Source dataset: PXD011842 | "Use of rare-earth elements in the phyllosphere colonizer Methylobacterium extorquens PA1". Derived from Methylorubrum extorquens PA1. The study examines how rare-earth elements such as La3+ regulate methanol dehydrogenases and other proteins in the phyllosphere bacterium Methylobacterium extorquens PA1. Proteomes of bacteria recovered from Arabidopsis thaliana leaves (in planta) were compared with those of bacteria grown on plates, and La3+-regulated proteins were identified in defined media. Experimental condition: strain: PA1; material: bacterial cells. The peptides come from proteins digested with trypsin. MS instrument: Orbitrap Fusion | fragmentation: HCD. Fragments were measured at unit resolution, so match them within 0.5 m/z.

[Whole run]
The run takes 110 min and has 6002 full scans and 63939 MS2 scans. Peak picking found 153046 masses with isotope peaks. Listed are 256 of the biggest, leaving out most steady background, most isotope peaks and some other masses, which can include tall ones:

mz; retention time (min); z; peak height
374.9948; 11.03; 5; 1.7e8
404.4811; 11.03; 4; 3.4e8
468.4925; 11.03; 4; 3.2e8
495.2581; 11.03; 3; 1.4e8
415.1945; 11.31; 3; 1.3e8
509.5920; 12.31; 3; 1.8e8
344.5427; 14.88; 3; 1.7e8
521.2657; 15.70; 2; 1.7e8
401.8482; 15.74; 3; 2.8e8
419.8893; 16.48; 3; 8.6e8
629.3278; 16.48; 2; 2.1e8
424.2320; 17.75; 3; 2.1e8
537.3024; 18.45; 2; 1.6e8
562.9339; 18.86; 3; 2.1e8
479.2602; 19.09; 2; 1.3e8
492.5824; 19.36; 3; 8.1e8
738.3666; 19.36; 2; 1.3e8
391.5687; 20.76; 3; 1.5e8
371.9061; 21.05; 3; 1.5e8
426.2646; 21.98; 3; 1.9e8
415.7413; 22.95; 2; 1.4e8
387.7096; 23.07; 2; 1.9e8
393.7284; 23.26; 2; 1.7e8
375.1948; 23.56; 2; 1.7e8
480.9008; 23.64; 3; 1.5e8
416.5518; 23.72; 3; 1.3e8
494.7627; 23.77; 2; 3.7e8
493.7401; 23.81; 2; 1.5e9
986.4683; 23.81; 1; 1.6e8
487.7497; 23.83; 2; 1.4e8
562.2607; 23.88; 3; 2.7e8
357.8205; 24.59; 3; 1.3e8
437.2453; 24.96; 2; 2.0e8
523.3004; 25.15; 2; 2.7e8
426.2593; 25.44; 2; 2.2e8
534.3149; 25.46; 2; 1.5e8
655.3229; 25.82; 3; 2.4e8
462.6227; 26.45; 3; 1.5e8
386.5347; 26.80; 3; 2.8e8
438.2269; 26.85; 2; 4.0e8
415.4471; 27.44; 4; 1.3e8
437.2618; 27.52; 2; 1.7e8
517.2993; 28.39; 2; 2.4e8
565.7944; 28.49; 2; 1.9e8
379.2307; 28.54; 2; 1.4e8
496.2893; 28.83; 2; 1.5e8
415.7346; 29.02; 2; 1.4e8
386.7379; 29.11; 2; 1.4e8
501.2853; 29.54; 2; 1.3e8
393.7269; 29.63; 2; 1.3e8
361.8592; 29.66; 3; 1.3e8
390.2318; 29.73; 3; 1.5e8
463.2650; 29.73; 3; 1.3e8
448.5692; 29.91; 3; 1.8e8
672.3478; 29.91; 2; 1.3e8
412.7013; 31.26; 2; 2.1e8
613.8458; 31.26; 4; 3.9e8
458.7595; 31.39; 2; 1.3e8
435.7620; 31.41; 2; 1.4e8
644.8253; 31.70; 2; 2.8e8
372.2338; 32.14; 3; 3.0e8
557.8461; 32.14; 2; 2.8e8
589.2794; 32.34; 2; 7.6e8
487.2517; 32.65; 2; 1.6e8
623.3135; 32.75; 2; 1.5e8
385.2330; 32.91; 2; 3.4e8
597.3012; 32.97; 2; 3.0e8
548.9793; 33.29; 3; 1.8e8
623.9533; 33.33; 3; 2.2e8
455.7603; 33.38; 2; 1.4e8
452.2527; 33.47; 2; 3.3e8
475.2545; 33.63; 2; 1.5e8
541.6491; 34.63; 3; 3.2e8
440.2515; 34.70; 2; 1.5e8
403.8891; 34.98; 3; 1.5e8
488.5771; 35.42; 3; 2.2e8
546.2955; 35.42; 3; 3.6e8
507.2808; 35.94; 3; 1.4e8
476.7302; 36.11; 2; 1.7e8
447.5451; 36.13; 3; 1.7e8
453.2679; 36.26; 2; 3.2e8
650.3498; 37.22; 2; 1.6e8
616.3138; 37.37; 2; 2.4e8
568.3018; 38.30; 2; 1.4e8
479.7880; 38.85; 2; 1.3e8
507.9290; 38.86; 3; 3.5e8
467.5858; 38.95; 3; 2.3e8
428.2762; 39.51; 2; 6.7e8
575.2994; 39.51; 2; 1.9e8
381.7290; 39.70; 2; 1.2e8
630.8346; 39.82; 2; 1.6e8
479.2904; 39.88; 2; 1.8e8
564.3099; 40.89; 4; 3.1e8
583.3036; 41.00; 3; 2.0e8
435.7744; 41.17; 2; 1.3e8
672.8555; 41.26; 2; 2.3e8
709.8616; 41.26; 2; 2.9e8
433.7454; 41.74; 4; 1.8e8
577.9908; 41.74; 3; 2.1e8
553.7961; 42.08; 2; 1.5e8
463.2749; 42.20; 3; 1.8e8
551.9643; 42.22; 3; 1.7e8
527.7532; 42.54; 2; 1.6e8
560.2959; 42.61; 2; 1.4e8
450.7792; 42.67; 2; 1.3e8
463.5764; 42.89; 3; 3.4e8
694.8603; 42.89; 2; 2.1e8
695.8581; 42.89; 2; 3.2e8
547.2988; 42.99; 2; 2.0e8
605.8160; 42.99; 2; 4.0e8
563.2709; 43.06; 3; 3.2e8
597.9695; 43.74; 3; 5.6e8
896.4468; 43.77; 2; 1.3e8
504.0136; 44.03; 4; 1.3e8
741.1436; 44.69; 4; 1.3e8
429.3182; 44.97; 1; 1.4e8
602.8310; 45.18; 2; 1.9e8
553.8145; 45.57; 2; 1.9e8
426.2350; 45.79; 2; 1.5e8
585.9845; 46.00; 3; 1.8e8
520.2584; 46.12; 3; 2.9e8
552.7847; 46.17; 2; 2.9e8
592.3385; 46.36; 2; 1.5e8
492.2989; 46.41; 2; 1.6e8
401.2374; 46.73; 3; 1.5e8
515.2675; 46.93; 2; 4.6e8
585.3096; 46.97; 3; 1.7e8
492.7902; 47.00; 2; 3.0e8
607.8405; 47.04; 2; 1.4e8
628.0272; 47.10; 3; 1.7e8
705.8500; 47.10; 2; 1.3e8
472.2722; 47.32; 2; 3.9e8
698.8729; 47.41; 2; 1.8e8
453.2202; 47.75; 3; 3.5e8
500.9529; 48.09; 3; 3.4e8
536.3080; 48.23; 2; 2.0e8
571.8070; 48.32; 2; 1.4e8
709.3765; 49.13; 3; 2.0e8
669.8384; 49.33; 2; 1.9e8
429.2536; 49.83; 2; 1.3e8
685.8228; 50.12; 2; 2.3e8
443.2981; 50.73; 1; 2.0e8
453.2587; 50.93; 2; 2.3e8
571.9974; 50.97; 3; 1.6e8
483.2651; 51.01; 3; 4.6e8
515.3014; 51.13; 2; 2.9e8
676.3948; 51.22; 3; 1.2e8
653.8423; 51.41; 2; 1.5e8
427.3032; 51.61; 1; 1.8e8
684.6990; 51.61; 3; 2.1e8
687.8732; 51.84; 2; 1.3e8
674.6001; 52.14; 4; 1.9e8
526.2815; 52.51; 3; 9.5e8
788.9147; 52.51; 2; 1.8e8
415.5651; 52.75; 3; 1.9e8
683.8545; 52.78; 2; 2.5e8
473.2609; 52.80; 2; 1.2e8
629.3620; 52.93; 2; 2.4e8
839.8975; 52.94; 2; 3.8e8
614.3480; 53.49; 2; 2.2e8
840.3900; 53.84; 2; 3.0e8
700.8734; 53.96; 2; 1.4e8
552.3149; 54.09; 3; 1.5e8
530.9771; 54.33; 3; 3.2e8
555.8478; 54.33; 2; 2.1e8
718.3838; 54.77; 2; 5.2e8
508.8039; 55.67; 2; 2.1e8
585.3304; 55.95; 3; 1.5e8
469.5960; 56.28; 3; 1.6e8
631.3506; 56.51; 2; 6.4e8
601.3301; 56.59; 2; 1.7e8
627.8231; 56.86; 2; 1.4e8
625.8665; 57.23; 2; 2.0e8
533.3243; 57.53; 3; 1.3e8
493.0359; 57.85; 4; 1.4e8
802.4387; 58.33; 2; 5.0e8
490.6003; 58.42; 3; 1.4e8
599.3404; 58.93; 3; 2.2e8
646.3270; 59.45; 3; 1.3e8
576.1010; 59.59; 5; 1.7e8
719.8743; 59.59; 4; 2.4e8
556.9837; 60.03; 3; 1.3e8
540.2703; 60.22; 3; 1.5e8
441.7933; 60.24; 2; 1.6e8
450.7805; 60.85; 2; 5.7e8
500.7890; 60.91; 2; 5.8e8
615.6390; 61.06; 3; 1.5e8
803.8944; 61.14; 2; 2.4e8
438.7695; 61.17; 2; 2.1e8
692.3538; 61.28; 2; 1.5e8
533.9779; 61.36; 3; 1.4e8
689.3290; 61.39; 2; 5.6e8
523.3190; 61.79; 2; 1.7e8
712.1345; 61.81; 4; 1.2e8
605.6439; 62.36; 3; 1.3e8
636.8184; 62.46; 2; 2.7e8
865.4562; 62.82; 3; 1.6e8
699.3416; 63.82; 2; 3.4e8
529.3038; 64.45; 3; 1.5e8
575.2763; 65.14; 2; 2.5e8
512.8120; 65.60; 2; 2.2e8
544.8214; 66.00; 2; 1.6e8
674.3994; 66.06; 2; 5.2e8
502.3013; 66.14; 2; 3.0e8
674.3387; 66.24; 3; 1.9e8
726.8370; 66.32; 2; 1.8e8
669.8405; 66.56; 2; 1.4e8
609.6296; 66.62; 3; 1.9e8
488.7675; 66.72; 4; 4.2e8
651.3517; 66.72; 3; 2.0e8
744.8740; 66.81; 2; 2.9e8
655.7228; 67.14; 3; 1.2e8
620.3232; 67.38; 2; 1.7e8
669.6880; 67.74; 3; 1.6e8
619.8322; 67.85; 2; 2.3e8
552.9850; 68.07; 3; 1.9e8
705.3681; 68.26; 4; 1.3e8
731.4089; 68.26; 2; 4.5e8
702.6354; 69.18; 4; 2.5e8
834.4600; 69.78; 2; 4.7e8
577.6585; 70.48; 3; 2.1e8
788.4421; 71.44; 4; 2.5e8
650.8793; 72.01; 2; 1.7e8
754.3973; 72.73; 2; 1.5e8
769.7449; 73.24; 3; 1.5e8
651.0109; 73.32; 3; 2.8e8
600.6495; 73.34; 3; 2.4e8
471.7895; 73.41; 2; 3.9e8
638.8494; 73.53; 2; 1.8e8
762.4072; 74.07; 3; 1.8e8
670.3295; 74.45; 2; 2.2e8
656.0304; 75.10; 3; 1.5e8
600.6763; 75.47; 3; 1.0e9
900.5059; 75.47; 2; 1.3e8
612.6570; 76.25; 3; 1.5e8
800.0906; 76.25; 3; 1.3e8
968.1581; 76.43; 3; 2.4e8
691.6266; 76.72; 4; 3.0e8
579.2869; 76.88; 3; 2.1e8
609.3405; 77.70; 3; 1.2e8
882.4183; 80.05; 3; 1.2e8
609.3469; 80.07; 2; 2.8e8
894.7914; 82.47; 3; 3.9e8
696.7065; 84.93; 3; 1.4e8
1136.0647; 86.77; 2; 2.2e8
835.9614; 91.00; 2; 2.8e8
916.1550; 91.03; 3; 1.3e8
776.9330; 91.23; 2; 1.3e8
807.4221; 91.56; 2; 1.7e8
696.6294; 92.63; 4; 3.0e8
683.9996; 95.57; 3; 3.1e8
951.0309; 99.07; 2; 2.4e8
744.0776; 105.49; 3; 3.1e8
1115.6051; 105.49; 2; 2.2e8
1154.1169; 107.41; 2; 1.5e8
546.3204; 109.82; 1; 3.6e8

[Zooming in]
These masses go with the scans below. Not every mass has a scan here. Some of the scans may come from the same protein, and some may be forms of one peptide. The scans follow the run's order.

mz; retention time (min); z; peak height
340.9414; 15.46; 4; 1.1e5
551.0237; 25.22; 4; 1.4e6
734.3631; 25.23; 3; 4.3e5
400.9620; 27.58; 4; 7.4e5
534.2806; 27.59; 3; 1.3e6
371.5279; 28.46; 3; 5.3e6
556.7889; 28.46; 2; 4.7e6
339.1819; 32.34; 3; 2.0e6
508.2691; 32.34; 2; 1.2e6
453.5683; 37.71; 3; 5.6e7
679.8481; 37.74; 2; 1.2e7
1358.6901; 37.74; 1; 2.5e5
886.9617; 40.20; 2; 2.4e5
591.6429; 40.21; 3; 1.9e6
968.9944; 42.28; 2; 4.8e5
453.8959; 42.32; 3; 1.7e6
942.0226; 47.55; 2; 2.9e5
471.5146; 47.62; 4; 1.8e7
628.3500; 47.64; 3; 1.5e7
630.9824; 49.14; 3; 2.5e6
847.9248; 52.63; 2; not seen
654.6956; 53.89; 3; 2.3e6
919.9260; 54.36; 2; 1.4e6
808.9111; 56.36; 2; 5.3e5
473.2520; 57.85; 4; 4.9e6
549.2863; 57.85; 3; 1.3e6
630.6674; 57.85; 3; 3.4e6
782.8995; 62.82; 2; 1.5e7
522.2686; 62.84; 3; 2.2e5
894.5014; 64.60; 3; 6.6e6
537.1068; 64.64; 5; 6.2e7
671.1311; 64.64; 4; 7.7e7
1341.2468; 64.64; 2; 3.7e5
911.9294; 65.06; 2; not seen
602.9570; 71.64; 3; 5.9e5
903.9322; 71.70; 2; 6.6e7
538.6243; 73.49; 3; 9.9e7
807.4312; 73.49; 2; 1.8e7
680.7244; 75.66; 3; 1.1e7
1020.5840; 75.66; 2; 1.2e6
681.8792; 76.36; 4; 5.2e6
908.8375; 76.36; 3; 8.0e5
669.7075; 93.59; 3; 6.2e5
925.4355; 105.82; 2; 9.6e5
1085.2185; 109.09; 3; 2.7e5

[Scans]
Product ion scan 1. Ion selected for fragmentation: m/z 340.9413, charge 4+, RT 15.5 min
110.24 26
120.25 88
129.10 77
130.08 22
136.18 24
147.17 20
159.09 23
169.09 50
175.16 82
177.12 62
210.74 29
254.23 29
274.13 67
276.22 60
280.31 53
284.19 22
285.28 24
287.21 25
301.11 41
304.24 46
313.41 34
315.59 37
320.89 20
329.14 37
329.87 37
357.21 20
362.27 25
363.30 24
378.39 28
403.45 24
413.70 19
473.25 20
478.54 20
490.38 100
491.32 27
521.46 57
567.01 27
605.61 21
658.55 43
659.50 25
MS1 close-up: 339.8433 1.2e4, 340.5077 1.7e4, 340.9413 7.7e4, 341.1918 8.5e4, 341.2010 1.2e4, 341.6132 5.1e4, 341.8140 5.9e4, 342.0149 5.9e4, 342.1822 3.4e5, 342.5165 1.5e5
Peptide: QGVPRHPVSVER (prob. 85%)
Peak assignments:
  110.24 immonium H
  175.16 y1+
  285.28 b3+
  287.21 y2-NH3+
  304.24 y2+
  403.45 y3+ or y7-H2O++
  473.25 y4-NH3+
  490.38 y4+ or y8++

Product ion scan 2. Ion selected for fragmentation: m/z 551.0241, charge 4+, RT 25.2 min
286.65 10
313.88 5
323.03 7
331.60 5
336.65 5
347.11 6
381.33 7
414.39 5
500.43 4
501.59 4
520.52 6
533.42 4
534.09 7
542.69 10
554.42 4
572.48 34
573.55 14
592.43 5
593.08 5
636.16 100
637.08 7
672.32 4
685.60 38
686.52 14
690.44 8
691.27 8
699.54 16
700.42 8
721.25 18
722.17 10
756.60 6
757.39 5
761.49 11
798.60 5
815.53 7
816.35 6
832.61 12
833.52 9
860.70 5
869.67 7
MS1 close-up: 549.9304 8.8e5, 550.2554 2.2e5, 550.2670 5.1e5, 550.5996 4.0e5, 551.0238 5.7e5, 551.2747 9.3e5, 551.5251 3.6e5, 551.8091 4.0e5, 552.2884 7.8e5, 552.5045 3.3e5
Peptide: MRDESAAAVSARPTADPQTAR (prob. 99%)
Peak assignments:
  286.65 y5++
  381.33 b7++
  554.42 y5-H2O+
  572.48 y5+
  573.55 y5+ isotope
  592.43 y11++
  636.16 y12++
  685.60 y13++
  690.44 b6+
  721.25 y14++
  756.60 y15++
  761.49 b7+
  832.61 b8+

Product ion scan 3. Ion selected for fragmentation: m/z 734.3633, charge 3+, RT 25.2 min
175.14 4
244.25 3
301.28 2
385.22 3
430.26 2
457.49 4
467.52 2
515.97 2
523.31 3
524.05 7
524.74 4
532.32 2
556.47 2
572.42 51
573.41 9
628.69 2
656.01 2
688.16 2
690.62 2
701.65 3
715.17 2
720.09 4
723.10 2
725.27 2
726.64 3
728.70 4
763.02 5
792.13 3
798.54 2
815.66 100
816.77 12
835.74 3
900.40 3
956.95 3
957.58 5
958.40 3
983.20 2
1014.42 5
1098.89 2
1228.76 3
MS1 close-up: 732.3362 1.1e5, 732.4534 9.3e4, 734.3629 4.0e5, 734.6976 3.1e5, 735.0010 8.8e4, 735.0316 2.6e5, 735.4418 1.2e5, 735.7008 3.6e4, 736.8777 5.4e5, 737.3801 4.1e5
Peptide: MRDESAAAVSARPTADPQTAR (prob. 99%)
Peak assignments:
  175.14 y1+
  385.22 b3-H2O+
  532.32 b4+
  572.42 y5+
  573.41 y5+ isotope
  728.70 p-H2O+++
  792.13 y16++
  815.66 b16++
  835.74 y17++
  957.58 y19++

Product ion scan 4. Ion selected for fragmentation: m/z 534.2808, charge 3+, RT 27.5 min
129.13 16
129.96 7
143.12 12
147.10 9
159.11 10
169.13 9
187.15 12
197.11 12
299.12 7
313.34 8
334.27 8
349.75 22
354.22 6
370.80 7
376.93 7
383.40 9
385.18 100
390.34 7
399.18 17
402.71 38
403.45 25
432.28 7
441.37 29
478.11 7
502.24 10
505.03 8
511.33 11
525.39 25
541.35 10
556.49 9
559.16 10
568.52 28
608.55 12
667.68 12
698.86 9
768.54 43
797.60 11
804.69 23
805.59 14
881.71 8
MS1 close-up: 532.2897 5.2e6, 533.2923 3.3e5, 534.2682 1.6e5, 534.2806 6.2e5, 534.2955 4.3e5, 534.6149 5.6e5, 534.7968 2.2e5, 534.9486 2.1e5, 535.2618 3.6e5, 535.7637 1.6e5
Peptide: GGKTHC(+57.02)GVPVFNTVK (prob. 90%)
Peak assignments:
  147.10 y1+
  299.12 b9+++
  349.75 b7++
  390.34 b8-H2O++
  399.18 b8++
  402.71 y7++
  608.55 y5+
  797.60 b8+
  804.69 y7+
  805.59 y7+ isotope

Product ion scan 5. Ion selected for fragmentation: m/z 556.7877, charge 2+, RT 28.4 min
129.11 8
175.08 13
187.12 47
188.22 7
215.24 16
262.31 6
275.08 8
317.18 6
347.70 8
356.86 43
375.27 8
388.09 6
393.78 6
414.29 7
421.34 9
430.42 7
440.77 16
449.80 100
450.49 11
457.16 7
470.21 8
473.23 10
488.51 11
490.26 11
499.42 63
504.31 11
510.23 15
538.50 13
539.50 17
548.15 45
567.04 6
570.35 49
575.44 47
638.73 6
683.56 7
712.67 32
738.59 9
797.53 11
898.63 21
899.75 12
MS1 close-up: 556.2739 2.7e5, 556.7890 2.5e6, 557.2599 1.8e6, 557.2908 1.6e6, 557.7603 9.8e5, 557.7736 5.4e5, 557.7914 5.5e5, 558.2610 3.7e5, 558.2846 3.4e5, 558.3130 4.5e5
Peptide: DVGEHSIISR (prob. 99%)
Peak assignments:
  175.08 y1+
  187.12 a2+
  215.24 b2+
  262.31 y2+
  356.86 y6++
  375.27 y3+
  421.34 y7++
  449.80 y8++
  488.51 y4+
  499.42 y9++
  538.50 b5+
  548.15 p-H2O++
  575.44 y5+
  712.67 y6+
  738.59 b7+
  898.63 y8+
  899.75 y8+ isotope

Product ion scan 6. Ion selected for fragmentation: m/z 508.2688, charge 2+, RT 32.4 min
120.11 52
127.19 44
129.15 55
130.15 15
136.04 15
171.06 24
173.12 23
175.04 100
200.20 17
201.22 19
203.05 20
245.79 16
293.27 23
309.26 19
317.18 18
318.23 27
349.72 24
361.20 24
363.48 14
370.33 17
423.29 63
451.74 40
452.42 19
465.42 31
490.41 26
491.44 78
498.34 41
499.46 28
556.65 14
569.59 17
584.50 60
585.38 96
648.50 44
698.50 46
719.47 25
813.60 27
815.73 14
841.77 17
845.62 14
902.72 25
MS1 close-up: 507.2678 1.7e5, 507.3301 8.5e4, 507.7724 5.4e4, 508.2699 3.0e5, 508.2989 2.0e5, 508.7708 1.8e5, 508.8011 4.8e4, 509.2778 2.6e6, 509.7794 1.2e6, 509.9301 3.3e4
Peptide: IGFLSHADR (prob. 99%)
Peak assignments:
  120.11 immonium F
  171.06 b2+
  175.04 y1+
  293.27 y5++
  318.23 b3+
  349.72 y6++
  361.20 y3+
  423.29 y7++
  451.74 y8++
  490.41 a5+
  498.34 y4+
  585.38 y5+
  698.50 y6+
  845.62 y7+
  902.72 y8+

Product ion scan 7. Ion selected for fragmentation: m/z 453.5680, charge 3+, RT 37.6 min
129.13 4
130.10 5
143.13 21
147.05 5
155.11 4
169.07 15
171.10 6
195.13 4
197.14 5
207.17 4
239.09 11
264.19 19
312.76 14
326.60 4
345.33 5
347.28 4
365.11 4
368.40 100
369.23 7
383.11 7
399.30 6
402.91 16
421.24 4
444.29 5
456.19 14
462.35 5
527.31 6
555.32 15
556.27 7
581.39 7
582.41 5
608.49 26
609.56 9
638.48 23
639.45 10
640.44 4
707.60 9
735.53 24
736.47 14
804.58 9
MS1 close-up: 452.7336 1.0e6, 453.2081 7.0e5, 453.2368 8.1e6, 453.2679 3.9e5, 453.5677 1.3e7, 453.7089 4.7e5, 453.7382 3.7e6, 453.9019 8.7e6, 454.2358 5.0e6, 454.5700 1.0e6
Compared with scan 4, the neutral mass is about 242.14 Da lighter. Shared peaks include scan 4's y1+, y5+, y7+ and y7++. Shifted by that mass: that scan's b8+ to 555.32 (b5+ here).
Peptide: THC(+57.02)GVPVFNTVK (prob. 99%)
Peak assignments:
  129.13 y1-H2O+
  130.10 y1-NH3+
  147.05 y1+
  239.09 b2+
  347.28 y3+
  399.30 b3+
  402.91 y7++
  456.19 b4+
  555.32 b5+
  556.27 b5+ isotope
  608.49 y5+
  609.56 y5+ isotope
  707.60 y6+
  804.58 y7+

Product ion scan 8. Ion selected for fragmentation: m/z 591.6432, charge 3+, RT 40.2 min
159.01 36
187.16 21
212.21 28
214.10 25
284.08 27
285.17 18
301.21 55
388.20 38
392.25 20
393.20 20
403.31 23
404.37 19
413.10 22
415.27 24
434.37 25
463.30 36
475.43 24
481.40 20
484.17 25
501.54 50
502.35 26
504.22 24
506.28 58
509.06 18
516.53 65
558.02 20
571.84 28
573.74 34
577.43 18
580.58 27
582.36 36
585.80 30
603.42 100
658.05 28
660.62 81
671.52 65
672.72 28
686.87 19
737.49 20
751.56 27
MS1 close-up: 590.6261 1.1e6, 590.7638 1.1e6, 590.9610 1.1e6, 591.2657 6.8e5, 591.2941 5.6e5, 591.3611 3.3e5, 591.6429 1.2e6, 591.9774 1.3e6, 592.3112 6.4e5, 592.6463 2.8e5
Peptide: RTM(+15.99)VVGPNC(+57.02)AGIISPGK (prob. 99%)
Peak assignments:
  187.16 y2-NH3+
  301.21 y3+
  388.20 y4+
  501.54 y5+
  504.22 b4+
  509.06 y10++
  516.53 b9++
  580.58 b11++
  603.42 b5+
  660.62 b6+
  671.52 y7+

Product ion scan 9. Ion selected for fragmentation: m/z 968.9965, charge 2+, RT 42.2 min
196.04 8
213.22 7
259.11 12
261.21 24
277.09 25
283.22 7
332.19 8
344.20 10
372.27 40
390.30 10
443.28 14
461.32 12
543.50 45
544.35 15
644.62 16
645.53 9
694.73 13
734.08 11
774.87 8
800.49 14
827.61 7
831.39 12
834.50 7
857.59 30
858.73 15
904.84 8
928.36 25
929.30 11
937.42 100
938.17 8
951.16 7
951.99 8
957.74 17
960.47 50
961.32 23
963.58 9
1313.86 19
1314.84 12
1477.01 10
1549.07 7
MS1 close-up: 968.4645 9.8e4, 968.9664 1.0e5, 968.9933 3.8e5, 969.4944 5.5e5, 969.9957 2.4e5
Peptide: EM(+15.99)IAYGSNVVGGVTPGKGGK (prob. 99%)
Peak assignments:
  259.11 b2-H2O+
  261.21 y3+
  277.09 b2+
  372.27 b3-H2O+
  390.30 b3+
  443.28 b4-H2O+
  461.32 b4+
  543.50 y6+
  544.35 y6+ isotope
  644.62 y7+
  800.49 y9+
  831.39 y18++
  857.59 y10+
  858.73 y10+ isotope
  904.84 y19++
  960.47 p-H2O++
  963.58 b9-H2O+
  1313.86 y15+
  1314.84 y15+ isotope
  1477.01 y16+

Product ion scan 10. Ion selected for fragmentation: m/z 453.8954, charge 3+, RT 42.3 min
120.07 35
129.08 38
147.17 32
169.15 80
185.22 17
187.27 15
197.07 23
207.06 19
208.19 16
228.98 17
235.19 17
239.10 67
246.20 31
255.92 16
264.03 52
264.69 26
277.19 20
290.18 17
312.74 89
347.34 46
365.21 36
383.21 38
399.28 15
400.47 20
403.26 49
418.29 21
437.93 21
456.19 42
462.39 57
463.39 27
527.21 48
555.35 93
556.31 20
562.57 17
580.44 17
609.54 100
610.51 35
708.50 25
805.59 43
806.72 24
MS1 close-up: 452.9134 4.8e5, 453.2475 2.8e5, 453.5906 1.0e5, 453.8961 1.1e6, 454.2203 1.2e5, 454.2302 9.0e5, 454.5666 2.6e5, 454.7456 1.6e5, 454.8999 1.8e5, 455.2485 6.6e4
Compared with scan 7, this peptide measures about 0.98 Da heavier. Shared peaks include scan 7's b2+, b3+, b4+, b5+, y1+, y3+ and y7++.
Peptide: THC(+57.02)GVPVFN(+0.98)TVK (prob. 99%)
Peak assignments:
  147.17 y1+
  228.98 b4++
  239.10 b2+
  246.20 y2+
  347.34 y3+
  399.28 b3+
  403.26 y7++
  456.19 b4+
  462.39 y4+
  555.35 b5+
  556.31 b5+ isotope
  609.54 y5+
  610.51 y5+ isotope
  708.50 y6+
  805.59 y7+
  806.72 y7+ isotope

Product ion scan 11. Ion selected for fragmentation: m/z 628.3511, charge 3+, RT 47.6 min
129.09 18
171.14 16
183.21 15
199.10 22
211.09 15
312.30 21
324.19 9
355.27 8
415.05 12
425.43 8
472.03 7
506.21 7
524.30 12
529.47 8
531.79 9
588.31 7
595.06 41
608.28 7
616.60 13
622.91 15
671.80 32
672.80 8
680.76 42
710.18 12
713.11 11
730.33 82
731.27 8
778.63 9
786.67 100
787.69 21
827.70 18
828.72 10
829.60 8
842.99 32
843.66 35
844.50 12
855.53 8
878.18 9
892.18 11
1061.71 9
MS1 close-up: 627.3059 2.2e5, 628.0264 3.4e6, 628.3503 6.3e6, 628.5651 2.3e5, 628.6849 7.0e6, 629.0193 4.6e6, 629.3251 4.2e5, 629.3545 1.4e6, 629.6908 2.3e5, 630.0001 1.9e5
Peptide: TPILVQGITGDKGTFHAK (prob. 90%)
Peak assignments:
  129.09 y1-H2O+
  171.14 a2+
  199.10 b2+
  312.30 b3+
  355.27 y3+
  425.43 b4+
  506.21 b5-H2O+
  524.30 b5+
  588.31 y11++
  595.06 y17+++
  616.60 y12++
  680.76 y13++
  730.33 y14++
  786.67 y15++
  842.99 y16++
  1061.71 y10+

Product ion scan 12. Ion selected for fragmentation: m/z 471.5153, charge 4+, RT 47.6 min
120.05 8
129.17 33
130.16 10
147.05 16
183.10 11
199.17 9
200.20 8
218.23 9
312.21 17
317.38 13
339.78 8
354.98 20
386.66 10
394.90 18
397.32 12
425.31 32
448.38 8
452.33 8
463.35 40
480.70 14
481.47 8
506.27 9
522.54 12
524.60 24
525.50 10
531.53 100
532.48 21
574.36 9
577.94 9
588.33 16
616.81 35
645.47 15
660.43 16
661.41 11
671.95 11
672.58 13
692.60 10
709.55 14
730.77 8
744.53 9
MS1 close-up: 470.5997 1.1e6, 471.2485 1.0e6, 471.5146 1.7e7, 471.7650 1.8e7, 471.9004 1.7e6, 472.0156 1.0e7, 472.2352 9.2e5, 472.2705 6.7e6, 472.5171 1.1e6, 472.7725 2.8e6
The same neutral mass as scan 11, at another charge and at about the same time. The peaks in common include scan 11's b2+, b3+, b4+ and y12++.
Peptide: TPILVQGITGDKGTFHAK (prob. 99%)
Peak assignments:
  120.05 immonium F
  129.17 y1-H2O+
  147.05 y1+
  199.17 b2+
  218.23 y2+
  312.21 b3+
  394.90 y7++
  397.32 a4+
  425.31 b4+
  452.33 y8++
  480.70 y9++
  506.27 b5-H2O+
  531.53 y10++
  616.81 y12++
  660.43 y6+
  709.55 b7+

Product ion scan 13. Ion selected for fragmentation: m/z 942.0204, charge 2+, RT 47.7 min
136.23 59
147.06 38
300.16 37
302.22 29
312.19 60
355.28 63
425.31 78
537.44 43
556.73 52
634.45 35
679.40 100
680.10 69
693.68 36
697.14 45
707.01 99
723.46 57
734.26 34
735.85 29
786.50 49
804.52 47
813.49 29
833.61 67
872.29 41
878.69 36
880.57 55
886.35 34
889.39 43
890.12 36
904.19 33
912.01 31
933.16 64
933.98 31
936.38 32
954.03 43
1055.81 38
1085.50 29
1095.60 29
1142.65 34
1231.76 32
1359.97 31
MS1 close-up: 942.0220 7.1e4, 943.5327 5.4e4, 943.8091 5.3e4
The same neutral mass as scan 11, at another charge and at about the same time. Shared peaks include scan 11's b3+, b4+, y3+ and y15++.
Peptide: TPILVQGITGDKGTFHAK (prob. 90%)
Peak assignments:
  147.06 y1+
  312.19 b3+
  355.28 y3+
  425.31 b4+
  634.45 b6-H2O+
  786.50 y15++
  804.52 b8-H2O+
  833.61 b16++
  933.16 p-H2O++
  1095.60 b11+
  1231.76 y12+
  1359.97 y13+

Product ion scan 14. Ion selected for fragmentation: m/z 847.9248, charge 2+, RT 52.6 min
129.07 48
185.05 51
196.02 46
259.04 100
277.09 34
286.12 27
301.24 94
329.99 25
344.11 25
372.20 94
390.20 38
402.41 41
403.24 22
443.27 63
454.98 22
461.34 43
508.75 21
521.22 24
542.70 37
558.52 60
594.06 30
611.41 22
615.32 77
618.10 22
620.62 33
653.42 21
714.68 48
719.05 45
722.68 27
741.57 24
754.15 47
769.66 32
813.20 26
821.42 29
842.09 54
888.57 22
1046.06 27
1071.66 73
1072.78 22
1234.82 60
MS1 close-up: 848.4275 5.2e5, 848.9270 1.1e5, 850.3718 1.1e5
Relative to scan 9, this peptide measures about 242.14 Da lighter. Recurring here: that scan's b2+, b3+ and b4+. Moved by the same mass: that scan's y6+ to 301.24 (y3+ here), y7+ to 402.41 (y4+ here), y9+ to 558.52 (y6+ here), y10+ to 615.32 (y7+ here), y15+ to 1071.66 (y12+ here).
Peptide: EM(+15.99)IAYGSNVVGGVTPGK (prob. 99%)
Peak assignments:
  129.07 y1-H2O+
  259.04 b2-H2O+
  277.09 b2+
  301.24 y3+
  372.20 b3-H2O+
  390.20 b3+
  402.41 y4+
  443.27 b4-H2O+
  461.34 b4+
  558.52 y6+
  615.32 y7+
  618.10 y13++
  653.42 a6+ or y14++
  714.68 y8+
  1071.66 y12+
  1072.78 y12+ isotope
  1234.82 y13+

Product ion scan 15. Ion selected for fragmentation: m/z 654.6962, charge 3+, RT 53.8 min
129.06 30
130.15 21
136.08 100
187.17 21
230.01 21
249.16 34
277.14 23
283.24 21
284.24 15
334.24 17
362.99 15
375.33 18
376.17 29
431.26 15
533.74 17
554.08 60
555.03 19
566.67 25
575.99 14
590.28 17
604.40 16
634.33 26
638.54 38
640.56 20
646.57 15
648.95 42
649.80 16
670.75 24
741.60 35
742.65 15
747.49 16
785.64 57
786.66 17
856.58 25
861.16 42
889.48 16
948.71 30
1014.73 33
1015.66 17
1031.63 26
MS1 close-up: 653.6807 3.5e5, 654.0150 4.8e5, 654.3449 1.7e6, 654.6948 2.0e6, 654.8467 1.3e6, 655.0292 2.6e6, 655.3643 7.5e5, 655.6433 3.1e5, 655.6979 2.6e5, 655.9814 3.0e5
Peptide: IRLVSTADTGYFYVTKK (prob. 99%)
Peak assignments:
  136.08 immonium Y
  554.08 y9++
  638.54 y5+
  648.95 p-H2O+++
  741.60 b7+
  742.65 b7+ isotope
  785.64 y6+
  786.66 y6+ isotope
  856.58 b8+
  948.71 y7+
  1014.73 b10+
  1015.66 b10+ isotope

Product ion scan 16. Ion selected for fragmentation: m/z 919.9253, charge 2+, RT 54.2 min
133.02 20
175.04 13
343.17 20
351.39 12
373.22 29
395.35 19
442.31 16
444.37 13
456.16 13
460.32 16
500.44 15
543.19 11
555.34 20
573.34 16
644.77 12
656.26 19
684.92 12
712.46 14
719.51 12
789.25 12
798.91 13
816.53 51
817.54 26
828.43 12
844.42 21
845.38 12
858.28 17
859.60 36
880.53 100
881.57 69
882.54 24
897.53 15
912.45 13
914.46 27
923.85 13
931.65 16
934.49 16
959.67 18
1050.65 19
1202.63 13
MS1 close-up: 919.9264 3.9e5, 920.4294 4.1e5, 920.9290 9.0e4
Peptide: LVC(+57.02)SITDGIPAQDM(+15.99)M(+15.99)R (prob. 90%)
Peak assignments:
  373.22 b3+
  442.31 b4-H2O+
  460.32 b4+
  555.34 b5-H2O+
  573.34 b5+
  712.46 y5+
  828.43 b8-H2O+
  880.53 y7+
  881.57 y7+ isotope
  931.65 a9+
  959.67 b9+
  1050.65 y9+

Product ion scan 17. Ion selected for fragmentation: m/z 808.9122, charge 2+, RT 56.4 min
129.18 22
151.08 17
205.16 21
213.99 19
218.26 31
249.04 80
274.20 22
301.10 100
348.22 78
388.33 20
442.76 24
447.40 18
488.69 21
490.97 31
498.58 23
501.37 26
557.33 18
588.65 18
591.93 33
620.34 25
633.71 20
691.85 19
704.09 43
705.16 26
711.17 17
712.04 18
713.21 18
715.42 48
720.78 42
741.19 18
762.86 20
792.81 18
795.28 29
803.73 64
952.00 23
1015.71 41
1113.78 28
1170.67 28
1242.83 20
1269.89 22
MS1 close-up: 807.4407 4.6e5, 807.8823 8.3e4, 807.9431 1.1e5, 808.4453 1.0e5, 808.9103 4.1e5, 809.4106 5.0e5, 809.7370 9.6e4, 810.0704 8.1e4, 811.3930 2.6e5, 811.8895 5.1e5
Against scan 8, this peptide measures about 156.10 Da lighter. The peaks in common include scan 8's y3+, y4+ and y5+. Moved by the same mass: scan 8's b4+ to 348.22 (b3+ here), b5+ to 447.40 (b4+ here).
Peptide: TM(+15.99)VVGPNC(+57.02)AGIISPGK (prob. 99%)
Peak assignments:
  129.18 y1-H2O+
  249.04 b2+
  301.10 y3+
  348.22 b3+
  388.33 y4+
  442.76 y9-H2O++
  447.40 b4+
  501.37 y5+
  557.33 y11++
  715.42 b7+
  1113.78 y11+
  1170.67 y12+
  1269.89 y13+

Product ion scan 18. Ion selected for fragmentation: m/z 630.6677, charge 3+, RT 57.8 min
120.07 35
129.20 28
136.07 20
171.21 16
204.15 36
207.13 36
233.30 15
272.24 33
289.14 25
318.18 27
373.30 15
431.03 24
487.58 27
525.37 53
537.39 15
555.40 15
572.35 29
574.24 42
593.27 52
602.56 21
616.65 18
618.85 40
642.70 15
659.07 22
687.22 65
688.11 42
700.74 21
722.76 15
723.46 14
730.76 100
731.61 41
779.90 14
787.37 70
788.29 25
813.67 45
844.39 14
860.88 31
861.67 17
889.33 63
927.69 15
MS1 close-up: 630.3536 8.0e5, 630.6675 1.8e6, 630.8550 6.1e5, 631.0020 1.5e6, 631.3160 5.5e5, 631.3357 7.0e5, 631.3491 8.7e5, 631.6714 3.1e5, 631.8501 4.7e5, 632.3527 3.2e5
Relative to scan 6, the neutral mass is about 874.46 Da heavier. Shared peaks include scan 6's b2+ and b3+. Shifted by that mass, divided by the ion's charge: that scan's y5++ to 730.76 (y14++ here), y6++ to 787.37 (y15++ here), y7++ to 860.88 (y16++ here), y8++ to 889.33 (y17++ here).
Peptide: IGFLSHADRFSAAIAEGK (prob. 99%)
Peak assignments:
  120.07 immonium F
  171.21 b2+
  204.15 y2+
  318.18 b3+
  431.03 b4+
  525.37 y10++
  593.27 y17+++
  616.65 b11++
  642.70 b12-H2O++
  659.07 y7+
  687.22 b13++ or y13++
  730.76 y14++
  779.90 b15++
  787.37 y15++
  844.39 b16++
  860.88 y16++
  889.33 y17++

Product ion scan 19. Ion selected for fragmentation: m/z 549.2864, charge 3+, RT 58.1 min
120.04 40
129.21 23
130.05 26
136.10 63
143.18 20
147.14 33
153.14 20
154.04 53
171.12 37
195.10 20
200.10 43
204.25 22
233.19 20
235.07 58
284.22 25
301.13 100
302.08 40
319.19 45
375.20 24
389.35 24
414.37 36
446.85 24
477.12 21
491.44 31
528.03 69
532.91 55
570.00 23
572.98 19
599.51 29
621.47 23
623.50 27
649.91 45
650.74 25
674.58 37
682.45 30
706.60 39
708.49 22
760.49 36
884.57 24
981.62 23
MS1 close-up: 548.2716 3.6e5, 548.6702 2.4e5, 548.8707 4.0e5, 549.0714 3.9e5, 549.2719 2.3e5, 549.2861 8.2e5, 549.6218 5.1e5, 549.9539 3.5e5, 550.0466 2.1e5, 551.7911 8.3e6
Peptide: SM(+15.99)LGIM(+15.99)PGHIYLPGK (prob. 99%)
Peak assignments:
  129.21 y1-H2O+
  130.05 y1-NH3+
  136.10 immonium Y
  147.14 y1+
  204.25 y2+
  235.07 b2+
  284.22 y3-NH3+
  301.13 y3+
  414.37 y4+ or y7++
  491.44 y9++
  621.47 y11++
  649.91 y12++
  706.60 y13++
  884.57 y8+
  981.62 y9+

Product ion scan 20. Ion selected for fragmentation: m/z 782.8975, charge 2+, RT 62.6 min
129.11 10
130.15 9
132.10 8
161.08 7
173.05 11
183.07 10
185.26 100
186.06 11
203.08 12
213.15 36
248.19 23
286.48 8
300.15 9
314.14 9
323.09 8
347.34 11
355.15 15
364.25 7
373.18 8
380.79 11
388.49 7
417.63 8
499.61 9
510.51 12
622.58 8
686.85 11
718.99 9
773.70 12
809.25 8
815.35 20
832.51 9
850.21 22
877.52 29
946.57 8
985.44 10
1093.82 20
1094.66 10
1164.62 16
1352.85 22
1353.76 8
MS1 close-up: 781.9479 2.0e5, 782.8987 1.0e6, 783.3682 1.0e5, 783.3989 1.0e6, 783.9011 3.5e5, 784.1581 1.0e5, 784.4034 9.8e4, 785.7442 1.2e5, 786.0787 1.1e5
Peptide: LVSTADTGYFYVTK (prob. 99%)
Peak assignments:
  129.11 y1-H2O+
  185.26 a2+
  213.15 b2+
  248.19 y2+
  300.15 b3+
  347.34 y3+
  373.18 a4+
  510.51 y4+
  877.52 y7+
  1093.82 y9+
  1094.66 y9+ isotope
  1164.62 y10+
  1352.85 y12+
  1353.76 y12+ isotope

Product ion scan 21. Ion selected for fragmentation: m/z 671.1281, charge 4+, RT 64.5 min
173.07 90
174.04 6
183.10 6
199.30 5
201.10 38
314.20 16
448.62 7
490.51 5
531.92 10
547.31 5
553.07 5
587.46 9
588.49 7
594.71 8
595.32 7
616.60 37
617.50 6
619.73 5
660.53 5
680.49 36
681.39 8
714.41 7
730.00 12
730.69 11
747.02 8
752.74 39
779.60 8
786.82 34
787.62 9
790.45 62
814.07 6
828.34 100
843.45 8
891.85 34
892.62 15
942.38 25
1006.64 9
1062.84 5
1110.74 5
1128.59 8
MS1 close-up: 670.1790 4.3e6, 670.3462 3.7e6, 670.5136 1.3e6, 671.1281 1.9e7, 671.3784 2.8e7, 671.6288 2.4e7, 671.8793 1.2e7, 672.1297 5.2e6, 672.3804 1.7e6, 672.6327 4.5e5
Against scan 12, this peptide measures about 798.45 Da heavier. Shared peaks include that scan's y6+ and y12++. Shifted by that mass: scan 12's b3+ to 1110.74 (b10+ here).
Peptide: SILIDEKTPILVQGITGDKGTFHAK (prob. 99%)
Peak assignments:
  173.07 a2+
  183.10 b2-H2O+
  201.10 b2+
  314.20 b3+
  594.71 y17+++
  616.60 y12++
  660.53 y6+
  680.49 y13++
  730.00 y14++
  752.74 y21+++
  786.82 y15++
  790.45 y22+++
  843.45 y16++
  891.85 y17++
  942.38 y18++ or y9-H2O+
  1110.74 b10+
  1128.59 y21++

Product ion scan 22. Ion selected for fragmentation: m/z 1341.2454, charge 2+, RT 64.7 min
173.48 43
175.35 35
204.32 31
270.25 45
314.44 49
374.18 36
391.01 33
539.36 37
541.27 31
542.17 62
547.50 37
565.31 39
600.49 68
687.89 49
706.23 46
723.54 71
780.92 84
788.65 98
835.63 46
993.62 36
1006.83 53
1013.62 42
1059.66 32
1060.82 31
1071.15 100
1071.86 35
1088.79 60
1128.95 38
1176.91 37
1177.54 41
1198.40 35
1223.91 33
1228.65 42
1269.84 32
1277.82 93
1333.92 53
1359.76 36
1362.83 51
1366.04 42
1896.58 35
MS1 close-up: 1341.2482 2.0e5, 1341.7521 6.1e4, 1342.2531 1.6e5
Peptide: SILIDEKTPILVQGITGDKGTFHAK (prob. 60%)
Peak assignments:
  173.48 a2+
  314.44 b3+
  788.65 y7+
  1223.91 b11+
  1359.76 y13+

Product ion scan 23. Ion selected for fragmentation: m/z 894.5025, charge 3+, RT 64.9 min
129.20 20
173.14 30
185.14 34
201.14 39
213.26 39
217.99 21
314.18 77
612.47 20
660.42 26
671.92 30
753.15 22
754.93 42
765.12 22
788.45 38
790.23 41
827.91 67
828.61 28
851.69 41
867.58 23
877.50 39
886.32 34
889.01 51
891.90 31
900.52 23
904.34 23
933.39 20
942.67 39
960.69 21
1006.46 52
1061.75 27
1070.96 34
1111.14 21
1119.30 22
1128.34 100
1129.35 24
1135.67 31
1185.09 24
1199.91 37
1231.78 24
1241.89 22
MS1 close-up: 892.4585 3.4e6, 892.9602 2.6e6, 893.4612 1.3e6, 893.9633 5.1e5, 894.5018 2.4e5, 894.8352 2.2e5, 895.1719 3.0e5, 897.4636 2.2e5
The same neutral mass as scan 21, at another charge and at about the same time. The peaks in common include scan 21's b2+, b3+, y6+, y17++, y21++ and y22+++.
Peptide: SILIDEKTPILVQGITGDKGTFHAK (prob. 99%)
Peak assignments:
  129.20 y1-H2O+
  173.14 a2+
  201.14 b2+
  314.18 b3+
  612.47 b11++
  660.42 y6+
  754.93 b14++
  788.45 y7+
  790.23 y22+++
  827.91 y23+++
  891.90 y17++
  900.52 b8+
  960.69 y9+
  1006.46 y19++
  1061.75 y20-H2O++ or y10+
  1070.96 y20++
  1119.30 y21-H2O++
  1128.34 y21++
  1185.09 y22++
  1231.78 y12+

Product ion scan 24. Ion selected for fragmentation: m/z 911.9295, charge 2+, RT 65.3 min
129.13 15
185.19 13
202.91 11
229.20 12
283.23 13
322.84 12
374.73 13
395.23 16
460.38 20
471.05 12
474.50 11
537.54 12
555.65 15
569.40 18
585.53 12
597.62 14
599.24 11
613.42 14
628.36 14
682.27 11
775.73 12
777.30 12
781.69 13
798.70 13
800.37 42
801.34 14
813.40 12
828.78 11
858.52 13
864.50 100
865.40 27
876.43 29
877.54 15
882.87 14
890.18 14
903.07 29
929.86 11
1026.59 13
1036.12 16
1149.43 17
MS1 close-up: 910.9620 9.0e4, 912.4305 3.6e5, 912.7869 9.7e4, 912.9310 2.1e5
Peptide: LVC(+57.02)SITDGIPAQDM(+15.99)MR (prob. 30%) / LVC(+57.02)SITDGIPAQDMM(+15.99)R (prob. 25%)
Localization is not certain.
Peak assignments (top candidate):
  185.19 a2+
  460.38 b4+
  864.50 y7+
  865.40 y7+ isotope
  903.07 p-H2O++
  1149.43 y10+

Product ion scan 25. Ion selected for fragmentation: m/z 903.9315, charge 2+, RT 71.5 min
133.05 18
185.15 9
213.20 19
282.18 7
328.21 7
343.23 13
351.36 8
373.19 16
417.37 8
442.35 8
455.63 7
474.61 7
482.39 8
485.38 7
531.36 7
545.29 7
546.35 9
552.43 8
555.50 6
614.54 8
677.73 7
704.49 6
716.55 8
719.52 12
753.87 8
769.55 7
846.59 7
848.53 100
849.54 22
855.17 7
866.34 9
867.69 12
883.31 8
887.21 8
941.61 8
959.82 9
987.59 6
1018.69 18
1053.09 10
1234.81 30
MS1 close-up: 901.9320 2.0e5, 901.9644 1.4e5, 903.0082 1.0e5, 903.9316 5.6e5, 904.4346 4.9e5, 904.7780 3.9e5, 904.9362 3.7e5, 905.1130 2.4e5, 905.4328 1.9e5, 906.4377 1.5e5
Relative to scan 16, the neutral mass is about 31.99 Da lighter. The peaks in common include scan 16's b3+ and b9+. Moved by the same mass: that scan's y7+ to 848.53, y9+ to 1018.69.
Peptide: LVC(+57.02)SITDGIPAQDMMR (prob. 90%)
Peak assignments:
  185.15 a2+
  213.20 b2+
  373.19 b3+
  442.35 b4-H2O+
  545.29 a5+
  552.43 y4+
  555.50 b5-H2O+
  846.59 b8+
  848.53 y7+
  849.54 y7+ isotope
  941.61 b9-H2O+
  959.82 b9+
  1018.69 y9+
  1234.81 y11+

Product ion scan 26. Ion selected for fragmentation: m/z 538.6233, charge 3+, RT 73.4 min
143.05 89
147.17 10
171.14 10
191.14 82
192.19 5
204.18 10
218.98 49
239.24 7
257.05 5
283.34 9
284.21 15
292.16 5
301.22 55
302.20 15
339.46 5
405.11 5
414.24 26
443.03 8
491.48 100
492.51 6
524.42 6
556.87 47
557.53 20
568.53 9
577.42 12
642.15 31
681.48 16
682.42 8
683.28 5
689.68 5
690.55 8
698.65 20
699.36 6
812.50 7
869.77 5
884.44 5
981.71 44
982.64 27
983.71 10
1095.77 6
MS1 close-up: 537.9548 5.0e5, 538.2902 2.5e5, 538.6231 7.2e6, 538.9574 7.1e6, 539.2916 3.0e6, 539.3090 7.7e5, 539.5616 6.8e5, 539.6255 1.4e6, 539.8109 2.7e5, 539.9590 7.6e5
Relative to scan 19, this peptide measures about 31.99 Da lighter. The peaks in common include scan 19's y1+, y2+, y3+, y8+, y9+ and y9++.
Peptide: SMLGIMPGHIYLPGK (prob. 99%)
Peak assignments:
  147.17 y1+
  191.14 a2+
  204.18 y2+
  218.98 b2+
  283.34 y3-H2O+
  284.21 y3-NH3+
  301.22 y3+
  414.24 y4+ or y7++
  443.03 y8++
  491.48 y9++
  556.87 y10++
  577.42 y5+
  642.15 y12++
  690.55 y6+
  698.65 y13++
  884.44 y8+
  981.71 y9+
  982.64 y9+ isotope

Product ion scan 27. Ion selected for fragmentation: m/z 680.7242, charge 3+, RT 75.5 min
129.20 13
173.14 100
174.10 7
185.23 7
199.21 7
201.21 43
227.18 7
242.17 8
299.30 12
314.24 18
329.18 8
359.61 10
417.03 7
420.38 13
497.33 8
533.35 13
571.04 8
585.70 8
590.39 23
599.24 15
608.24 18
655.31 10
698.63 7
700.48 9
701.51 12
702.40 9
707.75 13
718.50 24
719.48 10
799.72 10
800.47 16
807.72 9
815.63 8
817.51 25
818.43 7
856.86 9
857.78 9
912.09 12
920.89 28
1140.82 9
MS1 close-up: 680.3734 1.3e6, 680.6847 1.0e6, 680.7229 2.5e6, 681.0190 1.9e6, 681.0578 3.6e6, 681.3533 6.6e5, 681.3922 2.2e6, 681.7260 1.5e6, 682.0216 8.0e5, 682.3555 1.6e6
Compared with scan 21, the neutral mass is about 641.33 Da lighter. Recurring here: scan 21's b2+ and b3+. Moved by the same mass, divided by the ion's charge: scan 21's y17++ to 571.04 (y11++ here), y21++ to 807.72 (y15++ here).
Peptide: SILIDEKTPILVQGITGDK (prob. 99%)
Peak assignments:
  129.20 y1-H2O+
  173.14 a2+
  201.21 b2+
  314.24 b3+
  420.38 y4+
  533.35 y5+
  571.04 y11++
  590.39 y6+
  700.48 y7-H2O+
  701.51 y7-NH3+
  718.50 y7+
  719.48 y7+ isotope
  800.47 y8-NH3+
  807.72 y15++
  817.51 y8+
  818.43 y8+ isotope
  920.89 y17++
  1140.82 y11+

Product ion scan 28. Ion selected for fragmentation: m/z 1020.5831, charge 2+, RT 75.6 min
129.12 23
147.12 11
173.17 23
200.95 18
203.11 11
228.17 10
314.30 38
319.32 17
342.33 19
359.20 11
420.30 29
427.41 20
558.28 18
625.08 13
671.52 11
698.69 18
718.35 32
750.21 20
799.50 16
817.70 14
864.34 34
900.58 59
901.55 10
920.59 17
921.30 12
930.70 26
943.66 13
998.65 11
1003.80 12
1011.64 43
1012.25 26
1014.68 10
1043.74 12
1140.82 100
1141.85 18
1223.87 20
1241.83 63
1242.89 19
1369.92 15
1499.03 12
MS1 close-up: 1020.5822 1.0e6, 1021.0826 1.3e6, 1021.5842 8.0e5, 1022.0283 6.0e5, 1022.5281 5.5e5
Same neutral mass as scan 27, at another charge and at about the same time. Shared peaks include that scan's b3+, y4+, y7+, y8+, y11+ and y17++.
Peptide: SILIDEKTPILVQGITGDK (prob. 99%)
Peak assignments:
  129.12 y1-H2O+
  147.12 y1+
  173.17 a2+
  314.30 b3+
  319.32 y3+
  420.30 y4+
  427.41 b4+
  671.52 b6+
  718.35 y7+
  750.21 y14++
  799.50 b7+ or y8-H2O+
  817.70 y8+
  864.34 y16++
  900.58 b8+
  901.55 b8+ isotope
  920.59 y17++
  930.70 y9+
  1011.64 p-H2O++
  1043.74 y10+
  1140.82 y11+
  1141.85 y11+ isotope
  1223.87 b11+
  1241.83 y12+
  1242.89 y12+ isotope
  1369.92 y13+
  1499.03 y14+

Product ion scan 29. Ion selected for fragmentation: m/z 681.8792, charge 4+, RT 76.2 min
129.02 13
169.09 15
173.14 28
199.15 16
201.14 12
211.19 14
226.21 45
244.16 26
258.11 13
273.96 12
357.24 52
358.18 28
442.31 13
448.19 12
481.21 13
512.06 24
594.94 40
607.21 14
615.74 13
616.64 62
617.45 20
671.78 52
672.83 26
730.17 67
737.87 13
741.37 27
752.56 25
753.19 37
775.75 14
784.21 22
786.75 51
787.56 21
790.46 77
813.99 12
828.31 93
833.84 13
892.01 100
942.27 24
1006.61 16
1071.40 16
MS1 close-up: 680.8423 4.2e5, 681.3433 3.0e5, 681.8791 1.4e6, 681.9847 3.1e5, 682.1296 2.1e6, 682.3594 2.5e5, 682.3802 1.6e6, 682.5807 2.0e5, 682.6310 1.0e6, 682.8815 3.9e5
Relative to scan 23, this peptide measures about 43.00 Da heavier. Recurring here: that scan's y22+++. Shifted by that mass: scan 23's b2+ to 244.16, b3+ to 357.24.
Peptide: (+43.01)-SILIDEKTPILVQGITGDKGTFHAK (prob. 90%)
Peak assignments:
  129.02 y1-H2O+
  201.14 y2-NH3+
  226.21 b2-H2O+
  244.16 b2+
  357.24 b3+
  442.31 a4+
  594.94 y17+++
  616.64 y12++
  730.17 y14++
  752.56 y21+++
  775.75 b14++
  786.75 y15++
  790.46 y22+++
  942.27 y18++

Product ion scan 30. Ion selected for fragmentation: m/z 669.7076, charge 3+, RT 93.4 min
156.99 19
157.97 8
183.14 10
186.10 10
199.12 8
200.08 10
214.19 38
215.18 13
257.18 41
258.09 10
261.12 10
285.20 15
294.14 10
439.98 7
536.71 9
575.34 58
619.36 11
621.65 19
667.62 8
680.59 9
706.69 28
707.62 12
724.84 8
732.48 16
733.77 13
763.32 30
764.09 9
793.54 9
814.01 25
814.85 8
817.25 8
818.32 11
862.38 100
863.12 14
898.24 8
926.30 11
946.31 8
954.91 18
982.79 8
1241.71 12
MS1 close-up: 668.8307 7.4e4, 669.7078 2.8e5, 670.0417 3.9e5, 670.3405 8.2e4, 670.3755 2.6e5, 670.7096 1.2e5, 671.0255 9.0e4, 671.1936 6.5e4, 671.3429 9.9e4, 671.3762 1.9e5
Peptide: VGGAPTLAVGMAHIISSAIGGK (prob. 99%)
Peak assignments:
  156.99 b2+
  186.10 a3+ or y2-H2O+
  214.19 b3+
  257.18 a4+
  261.12 y3+
  285.20 b4+
  575.34 y18+++
  619.36 y7+
  621.65 y13++
  706.69 y15++
  732.48 y8+
  763.32 y16++
  862.38 y18++
  926.30 y20++
  954.91 y21++
  982.79 y10+
  1241.71 y13+

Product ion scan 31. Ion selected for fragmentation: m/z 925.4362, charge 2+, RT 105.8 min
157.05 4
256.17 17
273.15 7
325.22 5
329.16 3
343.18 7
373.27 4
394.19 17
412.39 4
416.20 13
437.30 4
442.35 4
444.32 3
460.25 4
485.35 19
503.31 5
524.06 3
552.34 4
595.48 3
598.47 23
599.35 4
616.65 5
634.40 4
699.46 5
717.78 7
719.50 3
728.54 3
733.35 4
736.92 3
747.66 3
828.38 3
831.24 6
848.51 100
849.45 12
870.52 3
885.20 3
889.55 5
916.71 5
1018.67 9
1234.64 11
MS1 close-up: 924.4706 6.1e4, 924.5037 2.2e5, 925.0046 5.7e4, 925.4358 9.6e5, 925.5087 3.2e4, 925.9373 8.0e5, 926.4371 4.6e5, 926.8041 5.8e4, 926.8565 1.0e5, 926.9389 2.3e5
Compared with scan 25, the neutral mass is about 43.01 Da heavier. Shared peaks include that scan's y4+, y7+, y9+ and y11+. Shifted by that mass: scan 25's b2+ to 256.17, b3+ to 416.20, b8+ to 889.55.
Peptide: (+43.01)-LVC(+57.02)SITDGIPAQDMMR (prob. 90%)
Peak assignments:
  256.17 b2+
  416.20 b3+
  437.30 y3+
  485.35 b4-H2O+
  503.31 b4+
  552.34 y4+
  598.47 b5-H2O+
  599.35 b5-H2O+ isotope
  616.65 b5+
  699.46 b6-H2O+
  733.35 y6-H2O+
  848.51 y7+
  849.45 y7+ isotope
  889.55 b8+
  916.71 p-H2O++
  1018.67 y9+
  1234.64 y11+

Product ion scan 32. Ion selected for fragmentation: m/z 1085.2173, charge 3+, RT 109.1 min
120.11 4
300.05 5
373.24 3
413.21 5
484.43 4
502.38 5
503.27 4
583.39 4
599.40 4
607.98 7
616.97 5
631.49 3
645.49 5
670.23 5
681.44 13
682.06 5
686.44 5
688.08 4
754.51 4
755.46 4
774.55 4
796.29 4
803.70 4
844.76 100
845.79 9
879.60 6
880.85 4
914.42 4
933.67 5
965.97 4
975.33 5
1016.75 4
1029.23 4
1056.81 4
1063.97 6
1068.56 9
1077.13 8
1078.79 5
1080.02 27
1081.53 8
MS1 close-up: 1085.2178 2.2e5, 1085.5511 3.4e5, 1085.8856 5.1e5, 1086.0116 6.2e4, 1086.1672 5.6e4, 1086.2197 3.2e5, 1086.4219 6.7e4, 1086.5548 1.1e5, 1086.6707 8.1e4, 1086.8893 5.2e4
Peptide: EAVEATGATTSITFVAPPFAADAIM(+15.99)EAADAGLK isolated at M+1 (prob. 60%)
Peak assignments:
  120.11 immonium F
  645.49 y7+
  681.44 b14-H2O++ or y14++
  755.46 y15++
  774.55 y8+

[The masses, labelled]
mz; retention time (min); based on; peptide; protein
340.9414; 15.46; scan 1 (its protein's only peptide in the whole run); QGVPRHPVSVER; Hydroxyacid dehydrogenase (A0A1S1P165) (rests on one peptide)
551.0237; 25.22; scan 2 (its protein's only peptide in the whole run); MRDESAAAVSARPTADPQTAR; Exopolyphosphatase (A0A1S1P5P8) (rests on one peptide)
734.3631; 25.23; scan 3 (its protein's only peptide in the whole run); MRDESAAAVSARPTADPQTAR; Exopolyphosphatase (A0A1S1P5P8) (rests on one peptide)
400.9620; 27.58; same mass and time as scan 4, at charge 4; GGKTHC(+57.02)GVPVFNTVK; mtkB
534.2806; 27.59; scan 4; GGKTHC(+57.02)GVPVFNTVK; mtkB
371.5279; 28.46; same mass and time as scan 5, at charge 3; DVGEHSIISR; cstA
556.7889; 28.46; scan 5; DVGEHSIISR; cstA
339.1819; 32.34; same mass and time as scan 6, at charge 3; IGFLSHADR; cstA
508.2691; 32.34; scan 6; IGFLSHADR; cstA
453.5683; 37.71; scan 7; THC(+57.02)GVPVFNTVK; mtkB
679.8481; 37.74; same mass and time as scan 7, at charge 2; THC(+57.02)GVPVFNTVK; mtkB
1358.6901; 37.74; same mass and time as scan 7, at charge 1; THC(+57.02)GVPVFNTVK; mtkB
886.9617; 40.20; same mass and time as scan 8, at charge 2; RTM(+15.99)VVGPNC(+57.02)AGIISPGK; mtkB
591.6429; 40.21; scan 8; RTM(+15.99)VVGPNC(+57.02)AGIISPGK; mtkB
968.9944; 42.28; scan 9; EM(+15.99)IAYGSNVVGGVTPGKGGK; mtkB
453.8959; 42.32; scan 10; THC(+57.02)GVPVFN(+0.98)TVK; mtkB
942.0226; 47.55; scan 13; TPILVQGITGDKGTFHAK; mtkB
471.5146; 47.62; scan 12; TPILVQGITGDKGTFHAK; mtkB
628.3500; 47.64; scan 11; TPILVQGITGDKGTFHAK; mtkB
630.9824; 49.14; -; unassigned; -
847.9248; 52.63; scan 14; EM(+15.99)IAYGSNVVGGVTPGK; mtkB
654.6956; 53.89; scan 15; IRLVSTADTGYFYVTKK; rpmG
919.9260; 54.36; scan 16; LVC(+57.02)SITDGIPAQDM(+15.99)M(+15.99)R; mtkB
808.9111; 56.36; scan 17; TM(+15.99)VVGPNC(+57.02)AGIISPGK; mtkB
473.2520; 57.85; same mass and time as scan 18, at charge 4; IGFLSHADRFSAAIAEGK; cstA
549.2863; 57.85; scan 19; SM(+15.99)LGIM(+15.99)PGHIYLPGK; mtkB
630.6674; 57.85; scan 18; IGFLSHADRFSAAIAEGK; cstA
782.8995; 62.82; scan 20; LVSTADTGYFYVTK; rpmG
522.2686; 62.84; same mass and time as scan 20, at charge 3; LVSTADTGYFYVTK; rpmG
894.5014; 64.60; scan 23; SILIDEKTPILVQGITGDKGTFHAK; mtkB
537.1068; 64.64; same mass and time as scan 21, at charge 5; SILIDEKTPILVQGITGDKGTFHAK; mtkB
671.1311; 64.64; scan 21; SILIDEKTPILVQGITGDKGTFHAK; mtkB
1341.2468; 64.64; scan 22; SILIDEKTPILVQGITGDKGTFHAK (uncertain); mtkB, if the peptide is right
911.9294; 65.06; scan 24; LVC(+57.02)SITDGIPAQDM(+15.99)MR (only a guess); mtkB, if the peptide is right
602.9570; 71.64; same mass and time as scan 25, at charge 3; LVC(+57.02)SITDGIPAQDMMR; mtkB
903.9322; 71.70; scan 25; LVC(+57.02)SITDGIPAQDMMR; mtkB
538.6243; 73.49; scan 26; SMLGIMPGHIYLPGK; mtkB
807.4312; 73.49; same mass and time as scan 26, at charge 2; SMLGIMPGHIYLPGK; mtkB
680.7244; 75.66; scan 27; SILIDEKTPILVQGITGDK; mtkB
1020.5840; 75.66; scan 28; SILIDEKTPILVQGITGDK; mtkB
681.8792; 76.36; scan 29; (+43.01)-SILIDEKTPILVQGITGDKGTFHAK; mtkB
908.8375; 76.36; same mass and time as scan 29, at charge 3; (+43.01)-SILIDEKTPILVQGITGDKGTFHAK; mtkB
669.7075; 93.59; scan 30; VGGAPTLAVGMAHIISSAIGGK; cstA
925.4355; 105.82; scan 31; (+43.01)-LVC(+57.02)SITDGIPAQDMMR; mtkB
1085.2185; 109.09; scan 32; EAVEATGATTSITFVAPPFAADAIM(+15.99)EAADAGLK isolated at M+1 (uncertain); mtkB, if the peptide is right

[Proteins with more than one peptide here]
- Scans 4, 7, 8, 9, 10, 11, 12, 13, 14, 16, 17, 19, 21, 23, 25, 26, 27, 28, 29 and 31: 11 peptides of Succinate--CoA ligase [ADP-forming] subunit alpha (mtkB, A0A1S1P988, Methylorubrum extorquens). These scans cover residues 2-58, 92-107 and 120-151 of its 296 residues. Scans 22, 24 and 32 may belong here too.
- Scans 5, 6, 18 and 30: 4 peptides of Carbon starvation protein A (cstA, A0A2N9AT46, Methylorubrum extorquens). These scans cover residues 429-460 and 603-620 of its 685 residues.
- Scans 15 and 20: 2 peptides of Large ribosomal subunit protein bL33 (rpmG, A9W3L4, Methylorubrum extorquens). These scans cover residues 9-25 of its 55 residues.